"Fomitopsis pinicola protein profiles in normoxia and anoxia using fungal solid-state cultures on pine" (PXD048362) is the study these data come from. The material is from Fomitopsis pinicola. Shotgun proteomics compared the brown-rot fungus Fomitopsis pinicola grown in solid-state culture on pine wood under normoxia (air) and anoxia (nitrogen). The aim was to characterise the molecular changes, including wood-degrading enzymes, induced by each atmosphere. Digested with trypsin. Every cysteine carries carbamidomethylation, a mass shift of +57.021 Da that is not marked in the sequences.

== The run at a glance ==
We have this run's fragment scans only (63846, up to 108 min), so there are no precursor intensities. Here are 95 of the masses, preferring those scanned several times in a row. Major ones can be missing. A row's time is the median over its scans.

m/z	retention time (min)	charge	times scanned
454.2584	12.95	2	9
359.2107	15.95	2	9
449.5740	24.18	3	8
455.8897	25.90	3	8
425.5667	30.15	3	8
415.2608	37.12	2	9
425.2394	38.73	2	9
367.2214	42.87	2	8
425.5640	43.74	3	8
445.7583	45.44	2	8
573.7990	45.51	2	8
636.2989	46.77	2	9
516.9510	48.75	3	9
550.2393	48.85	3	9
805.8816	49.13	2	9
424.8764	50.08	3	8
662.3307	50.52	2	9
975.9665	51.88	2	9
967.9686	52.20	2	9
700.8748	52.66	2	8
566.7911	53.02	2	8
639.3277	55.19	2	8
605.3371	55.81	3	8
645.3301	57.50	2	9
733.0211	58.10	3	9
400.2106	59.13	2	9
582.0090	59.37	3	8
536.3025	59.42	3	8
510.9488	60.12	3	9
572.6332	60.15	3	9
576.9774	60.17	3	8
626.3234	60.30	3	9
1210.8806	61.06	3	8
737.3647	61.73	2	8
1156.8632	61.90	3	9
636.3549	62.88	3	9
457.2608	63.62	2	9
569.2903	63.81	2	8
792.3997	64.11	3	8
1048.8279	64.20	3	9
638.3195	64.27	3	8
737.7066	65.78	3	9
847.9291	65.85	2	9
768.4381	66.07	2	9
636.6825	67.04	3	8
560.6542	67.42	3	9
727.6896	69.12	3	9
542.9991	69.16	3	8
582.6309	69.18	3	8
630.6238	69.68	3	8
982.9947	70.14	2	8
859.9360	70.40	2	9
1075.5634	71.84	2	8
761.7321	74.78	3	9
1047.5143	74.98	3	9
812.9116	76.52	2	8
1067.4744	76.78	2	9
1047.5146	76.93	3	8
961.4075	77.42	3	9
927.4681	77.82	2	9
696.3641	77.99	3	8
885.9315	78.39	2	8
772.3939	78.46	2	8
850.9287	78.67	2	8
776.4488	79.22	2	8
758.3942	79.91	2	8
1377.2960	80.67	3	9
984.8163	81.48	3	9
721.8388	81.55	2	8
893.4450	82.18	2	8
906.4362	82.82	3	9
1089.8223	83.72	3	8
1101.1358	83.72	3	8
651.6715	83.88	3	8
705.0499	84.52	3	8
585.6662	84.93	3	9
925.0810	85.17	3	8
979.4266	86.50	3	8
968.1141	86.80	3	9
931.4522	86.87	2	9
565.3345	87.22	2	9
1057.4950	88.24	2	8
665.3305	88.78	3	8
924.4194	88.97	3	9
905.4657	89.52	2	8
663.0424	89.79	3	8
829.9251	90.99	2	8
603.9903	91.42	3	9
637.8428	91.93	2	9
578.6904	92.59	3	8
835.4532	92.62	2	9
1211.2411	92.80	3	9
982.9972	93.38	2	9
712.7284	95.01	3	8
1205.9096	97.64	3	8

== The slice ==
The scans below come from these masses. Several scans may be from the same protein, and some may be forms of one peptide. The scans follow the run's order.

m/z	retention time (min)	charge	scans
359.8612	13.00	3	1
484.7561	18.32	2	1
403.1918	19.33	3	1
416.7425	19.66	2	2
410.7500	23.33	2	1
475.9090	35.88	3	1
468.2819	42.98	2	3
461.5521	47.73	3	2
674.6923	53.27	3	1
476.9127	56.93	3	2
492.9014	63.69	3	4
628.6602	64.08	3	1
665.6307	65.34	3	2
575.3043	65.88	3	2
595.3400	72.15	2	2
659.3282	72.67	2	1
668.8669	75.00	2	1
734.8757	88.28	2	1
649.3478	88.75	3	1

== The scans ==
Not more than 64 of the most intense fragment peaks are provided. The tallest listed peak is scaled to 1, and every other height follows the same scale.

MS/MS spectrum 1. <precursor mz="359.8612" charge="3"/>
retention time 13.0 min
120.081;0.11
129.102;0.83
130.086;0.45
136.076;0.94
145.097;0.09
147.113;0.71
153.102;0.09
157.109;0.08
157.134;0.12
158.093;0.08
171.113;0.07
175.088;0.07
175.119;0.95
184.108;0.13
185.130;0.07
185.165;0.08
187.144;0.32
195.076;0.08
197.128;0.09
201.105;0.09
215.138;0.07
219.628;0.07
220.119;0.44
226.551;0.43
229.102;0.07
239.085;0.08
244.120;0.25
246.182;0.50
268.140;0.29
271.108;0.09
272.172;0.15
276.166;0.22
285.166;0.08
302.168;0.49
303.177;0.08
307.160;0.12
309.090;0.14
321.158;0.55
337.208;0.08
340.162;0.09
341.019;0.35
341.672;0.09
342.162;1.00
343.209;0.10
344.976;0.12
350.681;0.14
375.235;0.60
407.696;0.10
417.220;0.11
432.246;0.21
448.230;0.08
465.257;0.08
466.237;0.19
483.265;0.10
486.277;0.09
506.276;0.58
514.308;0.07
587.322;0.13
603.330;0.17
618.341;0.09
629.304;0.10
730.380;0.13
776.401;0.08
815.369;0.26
Top candidate: QRPTYADVK
Confidence in the match: very high
From: Cytochrome P450 (FOMPIDRAFT_1158182, S8EG44, Fomitopsis schrenkii)
Peak assignments: 129.102 (y1-H2O), 130.086 (y1-NH3), 136.076 (imm(Y)), 147.113 (y1), 246.182 (y2), 268.140 (b2-NH3), 285.166 (b2), 340.162 (y6-NH3 2+), 350.681 (b6-NH3 2+), 407.696 (b7-H2O 2+), 432.246 (y4), 465.257 (b4-H2O), 466.237 (b8 2+), 483.265 (b4), 629.304 (b5-NH3), 815.369 (b7-NH3)

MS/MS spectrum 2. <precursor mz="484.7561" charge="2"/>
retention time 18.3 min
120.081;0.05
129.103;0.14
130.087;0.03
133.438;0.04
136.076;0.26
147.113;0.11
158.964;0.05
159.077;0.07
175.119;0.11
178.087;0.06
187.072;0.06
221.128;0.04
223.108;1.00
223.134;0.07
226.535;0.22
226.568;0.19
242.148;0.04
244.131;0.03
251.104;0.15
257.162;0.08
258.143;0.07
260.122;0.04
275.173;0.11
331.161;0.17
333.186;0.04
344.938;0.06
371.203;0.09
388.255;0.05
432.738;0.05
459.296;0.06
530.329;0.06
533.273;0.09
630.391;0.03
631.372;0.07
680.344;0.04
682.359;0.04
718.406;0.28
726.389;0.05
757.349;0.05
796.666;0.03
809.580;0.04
Top candidate: SYSTAAIQK
Confidence in the match: very high
From: Citrate synthase (FOMPIDRAFT_1026469, S8DQV0, Fomitopsis schrenkii)
Peak assignments: 129.103 (y1-H2O), 130.087 (y1-NH3), 136.076 (imm(Y)), 147.113 (y1), 223.108 (a2), 242.148 (int. IQ), 244.131 (int. TAA), 251.104 (b2), 257.162 (y2-H2O), 258.143 (y2-NH3), 260.122 (int. STA), 275.173 (y2), 331.161 (int. STAA), 388.255 (y3), 459.296 (y4), 530.329 (y5), 631.372 (y6), 718.406 (y7)

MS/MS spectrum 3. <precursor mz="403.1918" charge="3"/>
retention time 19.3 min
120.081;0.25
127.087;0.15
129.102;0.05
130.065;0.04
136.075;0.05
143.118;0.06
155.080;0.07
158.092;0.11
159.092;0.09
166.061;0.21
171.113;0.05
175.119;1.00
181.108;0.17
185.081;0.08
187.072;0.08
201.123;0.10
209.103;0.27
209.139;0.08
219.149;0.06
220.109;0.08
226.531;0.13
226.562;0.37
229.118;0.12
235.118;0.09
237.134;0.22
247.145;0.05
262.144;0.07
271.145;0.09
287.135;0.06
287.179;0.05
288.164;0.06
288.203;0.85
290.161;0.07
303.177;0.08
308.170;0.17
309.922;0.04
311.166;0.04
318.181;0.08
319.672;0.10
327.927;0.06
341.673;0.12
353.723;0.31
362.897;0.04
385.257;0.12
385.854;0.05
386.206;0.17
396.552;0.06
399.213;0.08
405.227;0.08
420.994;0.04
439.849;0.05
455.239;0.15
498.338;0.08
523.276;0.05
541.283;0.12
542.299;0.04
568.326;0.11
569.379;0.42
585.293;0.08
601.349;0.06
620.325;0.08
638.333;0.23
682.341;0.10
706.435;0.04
Top candidate: GPQDGAPWHSR
Confidence in the match: very high
From: DUF3074 domain-containing protein (FOMPIDRAFT_1136399, S8F313, Fomitopsis schrenkii)
Peak assignments: 127.087 (a2), 155.080 (b2), 158.092 (y1-NH3), 159.092 (imm(W)), 175.119 (y1), 341.673 (y5 2+), 399.213 (y3), 585.293 (y4), 682.341 (y5)
Another precursor seems to contribute: HAVFLPHTAGR (3+, m/z 402.56): 209.103 (b2), 303.177 (y3), 308.170 (b3), 455.239 (b4), 541.283 (y5), 568.326 (b5), 638.333 (y6)

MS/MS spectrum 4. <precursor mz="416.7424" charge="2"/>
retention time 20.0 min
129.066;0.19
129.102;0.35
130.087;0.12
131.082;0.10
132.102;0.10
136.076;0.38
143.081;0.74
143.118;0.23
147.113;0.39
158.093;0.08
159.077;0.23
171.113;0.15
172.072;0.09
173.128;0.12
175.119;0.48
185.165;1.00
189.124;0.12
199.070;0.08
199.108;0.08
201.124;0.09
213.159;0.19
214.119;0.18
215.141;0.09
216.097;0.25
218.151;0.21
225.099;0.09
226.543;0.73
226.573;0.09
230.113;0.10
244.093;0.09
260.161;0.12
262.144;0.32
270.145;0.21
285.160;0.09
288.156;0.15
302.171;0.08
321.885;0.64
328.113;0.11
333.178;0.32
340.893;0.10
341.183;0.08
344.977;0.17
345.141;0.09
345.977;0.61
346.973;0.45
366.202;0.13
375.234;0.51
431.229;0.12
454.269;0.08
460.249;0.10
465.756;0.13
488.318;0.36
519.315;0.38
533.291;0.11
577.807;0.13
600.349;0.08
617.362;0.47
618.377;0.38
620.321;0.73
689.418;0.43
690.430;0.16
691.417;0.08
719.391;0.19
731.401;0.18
Top candidate: LVSSIADK
Confidence in the match: high
From: Proteasome subunit alpha type (FOMPIDRAFT_161374, S8F277, Fomitopsis schrenkii)
Peak assignments: 129.102 (y1-H2O), 130.087 (y1-NH3), 147.113 (y1), 185.165 (a2), 213.159 (b2), 270.145 (int. SSI-H2O), 288.156 (int. SSI), 333.178 (y3), 533.291 (y5), 620.321 (y6), 719.391 (y7)
Another precursor seems to contribute: TNELISR (2+, m/z 416.73): 175.119 (y1), 216.097 (b2), 345.141 (b3), 375.234 (y3), 488.318 (y4), 617.362 (y5), 731.401 (y6)

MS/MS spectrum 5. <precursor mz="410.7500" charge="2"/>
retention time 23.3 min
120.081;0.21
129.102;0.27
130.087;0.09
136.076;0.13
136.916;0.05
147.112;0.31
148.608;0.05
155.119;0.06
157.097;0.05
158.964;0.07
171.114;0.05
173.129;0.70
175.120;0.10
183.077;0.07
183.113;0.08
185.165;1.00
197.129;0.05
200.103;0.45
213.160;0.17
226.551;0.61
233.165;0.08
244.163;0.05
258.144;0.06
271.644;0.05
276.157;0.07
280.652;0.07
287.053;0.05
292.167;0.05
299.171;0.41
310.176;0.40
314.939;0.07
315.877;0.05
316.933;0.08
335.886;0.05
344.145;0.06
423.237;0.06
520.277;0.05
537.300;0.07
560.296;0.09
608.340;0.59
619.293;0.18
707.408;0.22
Top candidate: LVAQVYK
Confidence in the match: high
From: Citrate synthase (FOMPIDRAFT_1026469, S8DQV0, Fomitopsis schrenkii)
Peak assignments: 129.102 (y1-H2O), 130.087 (y1-NH3), 136.076 (imm(Y)), 147.112 (y1), 171.114 (int. VA), 185.165 (a2), 200.103 (int. AQ), 213.160 (b2), 292.167 (y2-H2O), 299.171 (int. VAQ), 310.176 (y2), 520.277 (y4-NH3), 537.300 (y4), 608.340 (y5), 707.408 (y6)

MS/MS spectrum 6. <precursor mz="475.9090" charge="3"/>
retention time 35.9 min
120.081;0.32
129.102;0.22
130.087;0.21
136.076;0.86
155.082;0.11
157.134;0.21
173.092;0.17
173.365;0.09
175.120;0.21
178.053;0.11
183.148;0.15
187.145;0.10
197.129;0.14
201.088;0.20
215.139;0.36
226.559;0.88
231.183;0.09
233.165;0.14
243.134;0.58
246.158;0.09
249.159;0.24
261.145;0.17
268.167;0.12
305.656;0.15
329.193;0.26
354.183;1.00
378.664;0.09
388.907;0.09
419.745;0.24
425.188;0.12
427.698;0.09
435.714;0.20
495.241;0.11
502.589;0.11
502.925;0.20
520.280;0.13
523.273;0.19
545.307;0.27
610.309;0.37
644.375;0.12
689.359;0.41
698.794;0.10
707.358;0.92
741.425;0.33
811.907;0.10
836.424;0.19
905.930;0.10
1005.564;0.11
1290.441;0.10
Top candidate: EALELYPSGHPGR
Confidence in the match: very high
From: CHAT domain-containing protein (FOMPIDRAFT_83684, S8FYU5, Fomitopsis schrenkii)
Peak assignments: 136.076 (imm(Y)), 155.082 (int. PG), 173.092 (a2), 175.120 (y1), 201.088 (b2), 215.139 (int. LE-CO), 243.134 (int. LE), 305.656 (y6 2+), 329.193 (y3), 354.183 (y7 2+), 435.714 (y8 2+), 523.273 (y5), 610.309 (y6), 707.358 (y7)

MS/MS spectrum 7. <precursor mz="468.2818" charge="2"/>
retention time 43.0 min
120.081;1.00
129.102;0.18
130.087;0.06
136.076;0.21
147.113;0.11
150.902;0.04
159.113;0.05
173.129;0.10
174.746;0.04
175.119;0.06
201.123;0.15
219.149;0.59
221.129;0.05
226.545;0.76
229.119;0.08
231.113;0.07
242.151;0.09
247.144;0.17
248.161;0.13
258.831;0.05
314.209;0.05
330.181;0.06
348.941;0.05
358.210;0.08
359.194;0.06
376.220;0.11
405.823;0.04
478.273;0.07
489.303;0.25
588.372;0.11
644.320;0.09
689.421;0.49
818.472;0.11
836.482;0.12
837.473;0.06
Top candidate: VFTVLQTK
Confidence in the match: very high
From: DUF3074 domain-containing protein (FOMPIDRAFT_1136399, S8F313, Fomitopsis schrenkii)
Peak assignments: 120.081 (imm(F)), 129.102 (y1-H2O), 130.087 (y1-NH3), 147.113 (y1), 173.129 (int. TV-CO), 201.123 (int. TV), 219.149 (a2), 242.151 (int. LQ), 247.144 (b2), 248.161 (y2), 314.209 (int. TVL), 330.181 (b3-H2O), 358.210 (y3-H2O), 359.194 (y3-NH3), 376.220 (y3), 489.303 (y4), 588.372 (y5), 689.421 (y6), 818.472 (y7-H2O), 836.482 (y7)

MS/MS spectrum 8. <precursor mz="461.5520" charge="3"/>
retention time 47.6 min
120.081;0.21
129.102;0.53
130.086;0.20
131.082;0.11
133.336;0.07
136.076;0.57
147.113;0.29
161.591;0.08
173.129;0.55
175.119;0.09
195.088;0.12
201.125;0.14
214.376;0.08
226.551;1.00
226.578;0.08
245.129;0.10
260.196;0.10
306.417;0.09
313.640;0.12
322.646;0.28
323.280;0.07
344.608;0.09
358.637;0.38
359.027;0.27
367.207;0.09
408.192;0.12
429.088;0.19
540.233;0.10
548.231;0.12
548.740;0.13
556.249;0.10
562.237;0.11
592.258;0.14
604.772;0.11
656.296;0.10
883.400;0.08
Top candidate: none found

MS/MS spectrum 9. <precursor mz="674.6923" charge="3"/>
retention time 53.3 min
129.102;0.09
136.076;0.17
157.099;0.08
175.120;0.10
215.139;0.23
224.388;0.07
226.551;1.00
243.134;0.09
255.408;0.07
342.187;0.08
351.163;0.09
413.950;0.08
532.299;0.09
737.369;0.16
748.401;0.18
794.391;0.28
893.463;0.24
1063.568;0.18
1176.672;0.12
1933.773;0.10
Top candidate: ELTVSNTTIGIVGPAGAHER
Confidence in the match: high
From: Proteasome subunit alpha type (FOMPIDRAFT_161374, S8F277, Fomitopsis schrenkii)
Peak assignments: 175.120 (y1), 215.139 (a2), 243.134 (b2), 737.369 (y7), 794.391 (y8), 893.463 (y9), 1063.568 (y11)

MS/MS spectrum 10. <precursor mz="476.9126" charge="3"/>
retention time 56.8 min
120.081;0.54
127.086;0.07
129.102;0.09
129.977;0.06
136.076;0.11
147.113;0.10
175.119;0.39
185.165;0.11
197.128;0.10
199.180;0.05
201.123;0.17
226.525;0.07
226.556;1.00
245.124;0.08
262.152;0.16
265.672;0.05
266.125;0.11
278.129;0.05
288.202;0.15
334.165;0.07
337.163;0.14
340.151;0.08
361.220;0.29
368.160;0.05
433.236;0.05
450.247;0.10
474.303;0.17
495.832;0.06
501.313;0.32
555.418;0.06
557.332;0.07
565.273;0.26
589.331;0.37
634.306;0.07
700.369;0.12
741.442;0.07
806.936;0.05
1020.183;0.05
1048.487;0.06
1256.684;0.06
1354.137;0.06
Top candidate: AGHAIDFQDLVSR
Confidence in the match: very high
From: Cytochrome P450 (FOMPIDRAFT_1158182, S8EG44, Fomitopsis schrenkii)
Peak assignments: 120.081 (imm(F)), 175.119 (y1), 245.124 (y2-NH3), 262.152 (y2), 266.125 (b3), 337.163 (b4), 361.220 (y3), 450.247 (b5), 474.303 (y4), 565.273 (b6), 589.331 (y5), 700.369 (y6-NH3)

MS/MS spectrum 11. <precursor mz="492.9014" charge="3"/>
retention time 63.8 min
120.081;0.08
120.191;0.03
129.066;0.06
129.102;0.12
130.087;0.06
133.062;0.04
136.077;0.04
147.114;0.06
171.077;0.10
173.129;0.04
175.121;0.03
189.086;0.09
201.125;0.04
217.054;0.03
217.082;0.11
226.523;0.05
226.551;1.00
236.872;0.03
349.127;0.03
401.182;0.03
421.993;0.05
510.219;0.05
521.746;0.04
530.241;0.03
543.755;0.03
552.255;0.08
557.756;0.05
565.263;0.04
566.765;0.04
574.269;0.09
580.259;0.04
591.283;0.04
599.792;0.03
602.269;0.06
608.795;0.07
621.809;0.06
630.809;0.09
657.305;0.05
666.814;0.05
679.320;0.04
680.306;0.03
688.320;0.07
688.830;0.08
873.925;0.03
Top candidate: none found

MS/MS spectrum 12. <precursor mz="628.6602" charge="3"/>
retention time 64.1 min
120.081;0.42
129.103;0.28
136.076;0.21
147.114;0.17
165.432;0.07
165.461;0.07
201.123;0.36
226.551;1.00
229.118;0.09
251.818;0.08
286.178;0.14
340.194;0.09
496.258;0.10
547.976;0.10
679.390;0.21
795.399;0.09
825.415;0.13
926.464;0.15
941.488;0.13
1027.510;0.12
Top candidate: DIKPDNFLFDPQGHIK
Confidence in the match: high
From: non-specific serine/threonine protein kinase (FOMPIDRAFT_66736, S8F7V8, Fomitopsis schrenkii)
Peak assignments: 120.081 (imm(F)), 129.103 (y1-H2O), 147.114 (y1), 201.123 (a2), 229.118 (b2), 340.194 (y6 2+), 679.390 (y6), 926.464 (b8-NH3), 941.488 (y8)

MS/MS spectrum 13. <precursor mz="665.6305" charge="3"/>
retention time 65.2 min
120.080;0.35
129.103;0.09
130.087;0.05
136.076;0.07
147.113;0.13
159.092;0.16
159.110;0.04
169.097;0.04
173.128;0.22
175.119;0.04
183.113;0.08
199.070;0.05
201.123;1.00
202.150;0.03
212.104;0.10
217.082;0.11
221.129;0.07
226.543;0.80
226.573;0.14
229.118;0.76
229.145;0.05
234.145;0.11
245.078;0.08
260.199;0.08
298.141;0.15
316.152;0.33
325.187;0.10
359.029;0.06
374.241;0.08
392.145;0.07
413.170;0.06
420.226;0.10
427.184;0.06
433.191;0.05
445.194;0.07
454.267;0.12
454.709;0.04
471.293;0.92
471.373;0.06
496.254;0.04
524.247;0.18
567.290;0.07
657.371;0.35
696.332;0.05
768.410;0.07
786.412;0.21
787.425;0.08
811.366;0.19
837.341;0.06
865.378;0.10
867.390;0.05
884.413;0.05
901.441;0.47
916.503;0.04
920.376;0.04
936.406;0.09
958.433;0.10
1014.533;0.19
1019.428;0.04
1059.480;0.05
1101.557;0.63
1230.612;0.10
Top candidate: VSEHAPEDATFDEFWSK
Confidence in the match: very high
From: DUF3074 domain-containing protein (FOMPIDRAFT_1136399, S8F313, Fomitopsis schrenkii)
Peak assignments: 120.080 (imm(F)), 129.103 (y1-H2O), 130.087 (y1-NH3), 147.113 (y1), 159.092 (imm(W)), 159.110 (a2), 169.097 (b2-H2O), 234.145 (y2), 298.141 (b3-H2O), 316.152 (b3), 392.145 (int. FDE), 413.170 (int. APED), 420.226 (y3), 433.191 (b8 2+), 496.254 (a5), 524.247 (b5), 567.290 (y4), 696.332 (y5), 811.366 (y6), 865.378 (b8), 936.406 (b9), 958.433 (y7), 1059.480 (y8)
Another precursor seems to contribute: VESLDEWPNLK (2+, m/z 665.34): 229.118 (b2), 260.199 (y2), 374.241 (y3), 471.293 (y4), 657.371 (y5), 786.412 (y6), 901.441 (y7), 1014.533 (y8), 1101.557 (y9), 1230.612 (y10)

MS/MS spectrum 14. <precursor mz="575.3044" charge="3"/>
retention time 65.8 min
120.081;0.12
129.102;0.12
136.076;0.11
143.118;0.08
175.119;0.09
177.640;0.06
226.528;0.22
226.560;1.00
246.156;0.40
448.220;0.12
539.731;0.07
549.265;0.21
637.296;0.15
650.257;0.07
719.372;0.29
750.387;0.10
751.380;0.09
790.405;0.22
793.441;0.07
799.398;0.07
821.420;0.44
Top candidate: IDDHVGIAIAGLTSDAR
Confidence in the match: very high
From: Proteasome subunit alpha type (FOMPIDRAFT_161374, S8F277, Fomitopsis schrenkii)
Peak assignments: 175.119 (y1), 246.156 (y2), 448.220 (y4), 549.265 (y5), 637.296 (b6), 719.372 (y7), 750.387 (b7), 790.405 (y8), 821.420 (b8)

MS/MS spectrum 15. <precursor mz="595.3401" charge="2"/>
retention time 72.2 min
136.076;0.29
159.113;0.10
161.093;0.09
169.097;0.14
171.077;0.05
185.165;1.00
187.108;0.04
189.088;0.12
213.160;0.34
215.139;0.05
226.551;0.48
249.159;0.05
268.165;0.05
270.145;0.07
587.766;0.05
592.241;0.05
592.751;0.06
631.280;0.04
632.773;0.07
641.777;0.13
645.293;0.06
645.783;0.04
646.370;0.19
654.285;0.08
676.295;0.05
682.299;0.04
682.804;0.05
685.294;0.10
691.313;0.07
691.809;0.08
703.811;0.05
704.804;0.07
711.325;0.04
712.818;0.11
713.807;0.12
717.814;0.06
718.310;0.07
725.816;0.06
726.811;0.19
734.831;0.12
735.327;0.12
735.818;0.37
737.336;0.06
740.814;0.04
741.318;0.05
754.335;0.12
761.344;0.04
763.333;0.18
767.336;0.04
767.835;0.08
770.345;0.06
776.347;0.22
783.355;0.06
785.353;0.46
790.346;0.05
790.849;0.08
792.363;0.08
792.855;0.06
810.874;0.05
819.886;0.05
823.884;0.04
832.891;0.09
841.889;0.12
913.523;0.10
Top candidate: LYPAVPFNIR
Confidence in the match: low
From: Cytochrome P450 (FOMPIDRAFT_1158182, S8EG44, Fomitopsis schrenkii), if the peptide is right
Peak assignments: 136.076 (imm(Y)), 249.159 (a2), 646.370 (y5), 913.523 (y8)

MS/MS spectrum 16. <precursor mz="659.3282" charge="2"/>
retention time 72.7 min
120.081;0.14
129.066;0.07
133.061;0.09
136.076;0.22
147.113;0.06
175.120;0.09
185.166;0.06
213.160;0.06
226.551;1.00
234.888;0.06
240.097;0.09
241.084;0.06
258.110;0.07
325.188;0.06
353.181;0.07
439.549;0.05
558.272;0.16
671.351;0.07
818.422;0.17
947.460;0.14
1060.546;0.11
Top candidate: EQLEFLGYYR
Confidence in the match: very high
From: Zn(2)-C6 fungal-type domain-containing protein (DAEQUDRAFT_569812, A0A165LWB1, Daedalea quercina)
Peak assignments: 120.081 (imm(F)), 136.076 (imm(Y)), 175.120 (y1), 240.097 (b2-H2O), 241.084 (b2-NH3), 258.110 (b2), 353.181 (b3-H2O), 558.272 (y4), 671.351 (y5), 818.422 (y6), 947.460 (y7), 1060.546 (y8)

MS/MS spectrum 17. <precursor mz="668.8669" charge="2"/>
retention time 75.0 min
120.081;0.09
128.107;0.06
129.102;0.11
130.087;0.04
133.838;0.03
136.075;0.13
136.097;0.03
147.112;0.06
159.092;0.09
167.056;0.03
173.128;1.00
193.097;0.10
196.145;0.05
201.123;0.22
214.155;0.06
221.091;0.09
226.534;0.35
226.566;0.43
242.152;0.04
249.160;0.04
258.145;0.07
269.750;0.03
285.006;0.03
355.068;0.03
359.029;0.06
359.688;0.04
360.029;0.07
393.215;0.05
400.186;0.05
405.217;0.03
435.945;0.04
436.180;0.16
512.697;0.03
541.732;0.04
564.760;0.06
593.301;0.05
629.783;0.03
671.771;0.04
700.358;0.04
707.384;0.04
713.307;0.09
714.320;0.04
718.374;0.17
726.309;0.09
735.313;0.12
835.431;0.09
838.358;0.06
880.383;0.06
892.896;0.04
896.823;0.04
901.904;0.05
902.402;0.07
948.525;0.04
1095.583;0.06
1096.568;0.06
Top candidate: QLFIELGPTYR
Confidence in the match: high
From: a variant or close relative of Cytochrome P450 (FOMPIDRAFT_1158182, S8EG44, Fomitopsis schrenkii)
Peak assignments: 120.081 (imm(F)), 136.075 (imm(Y)), 214.155 (a2), 242.152 (b2), 593.301 (y5), 835.431 (y7), 948.525 (y8), 1095.583 (y9)

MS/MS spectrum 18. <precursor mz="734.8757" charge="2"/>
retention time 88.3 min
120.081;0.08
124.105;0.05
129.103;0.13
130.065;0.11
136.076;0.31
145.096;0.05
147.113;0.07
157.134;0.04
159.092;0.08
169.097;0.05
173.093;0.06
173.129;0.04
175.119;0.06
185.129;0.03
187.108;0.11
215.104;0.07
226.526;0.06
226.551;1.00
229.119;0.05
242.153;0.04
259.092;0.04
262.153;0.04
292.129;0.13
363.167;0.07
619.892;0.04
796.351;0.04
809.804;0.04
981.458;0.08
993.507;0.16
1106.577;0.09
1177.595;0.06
Top candidate: AGYAIDFQDLISR
Confidence in the match: high
From: a variant or close relative of Cytochrome P450 (FOMPIDRAFT_1158182, S8EG44, Fomitopsis schrenkii)
Peak assignments: 120.081 (imm(F)), 136.076 (imm(Y)), 175.119 (y1), 262.153 (y2), 292.129 (b3), 363.167 (b4), 993.507 (y8), 1106.577 (y9)

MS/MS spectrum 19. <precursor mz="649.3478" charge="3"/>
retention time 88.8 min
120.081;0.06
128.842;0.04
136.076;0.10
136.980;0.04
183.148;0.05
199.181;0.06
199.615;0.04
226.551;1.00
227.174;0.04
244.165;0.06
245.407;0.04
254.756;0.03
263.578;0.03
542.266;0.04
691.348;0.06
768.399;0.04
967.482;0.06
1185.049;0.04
Top candidate: ILEGEPIQVYLSTMQPK
Confidence in the match: high
From: Proteasome subunit alpha type (FOMPIDRAFT_161374, S8F277, Fomitopsis schrenkii)
Peak assignments: 136.076 (imm(Y)), 199.181 (a2), 227.174 (b2), 244.165 (y2), 691.348 (y6), 967.482 (y8)

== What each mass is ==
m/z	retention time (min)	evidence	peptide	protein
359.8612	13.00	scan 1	QRPTYADVK	Cytochrome P450 (S8EG44)
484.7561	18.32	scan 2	SYSTAAIQK	Citrate synthase (S8DQV0)
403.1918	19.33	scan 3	GPQDGAPWHSR	DUF3074 domain-containing protein (S8F313)
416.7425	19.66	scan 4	LVSSIADK	Proteasome subunit alpha type (S8F277)
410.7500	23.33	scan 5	LVAQVYK	Citrate synthase (S8DQV0)
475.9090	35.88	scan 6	EALELYPSGHPGR	CHAT domain-containing protein (S8FYU5)
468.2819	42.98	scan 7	VFTVLQTK	DUF3074 domain-containing protein (S8F313)
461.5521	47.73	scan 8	unlabelled	-
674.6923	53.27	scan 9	ELTVSNTTIGIVGPAGAHER	Proteasome subunit alpha type (S8F277)
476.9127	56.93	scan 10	AGHAIDFQDLVSR	Cytochrome P450 (S8EG44)
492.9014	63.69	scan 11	unlabelled	-
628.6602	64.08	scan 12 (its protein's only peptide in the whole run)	DIKPDNFLFDPQGHIK	non-specific serine/threonine protein kinase (S8F7V8) (rests on one peptide)
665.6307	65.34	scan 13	VSEHAPEDATFDEFWSK	DUF3074 domain-containing protein (S8F313)
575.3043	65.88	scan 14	IDDHVGIAIAGLTSDAR	Proteasome subunit alpha type (S8F277)
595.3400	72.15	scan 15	LYPAVPFNIR (uncertain)	Cytochrome P450 (S8EG44), if the peptide is right
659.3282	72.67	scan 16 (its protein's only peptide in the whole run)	EQLEFLGYYR	Zn(2)-C6 fungal-type domain-containing protein (A0A165LWB1) (rests on one peptide)
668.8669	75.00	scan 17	QLFIELGPTYR	a variant or close relative of Cytochrome P450 (S8EG44)
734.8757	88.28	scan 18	AGYAIDFQDLISR	a variant or close relative of Cytochrome P450 (S8EG44)
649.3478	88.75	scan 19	ILEGEPIQVYLSTMQPK	Proteasome subunit alpha type (S8F277)

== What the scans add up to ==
- Scans 1, 10, 17 and 18: 4 peptides of Cytochrome P450 (FOMPIDRAFT_1158182, S8EG44, Fomitopsis schrenkii) or of its close relatives. Scan 15 may belong here too.
- Scans 2 and 5: 2 peptides of Citrate synthase (FOMPIDRAFT_1026469, S8DQV0, Fomitopsis schrenkii). These scans cover residues 375-381 and 450-458 of its 464 residues.
- Scans 3, 7 and 13: 3 peptides of DUF3074 domain-containing protein (FOMPIDRAFT_1136399, S8F313, Fomitopsis schrenkii). These scans cover residues 55-82 and 128-135 of its 240 residues.
- Scans 4, 9, 14 and 19: 4 peptides of Proteasome subunit alpha type (FOMPIDRAFT_161374, S8F277, Fomitopsis schrenkii). These scans cover residues 66-82, 108-115, 204-223 and 233-249 of its 286 residues.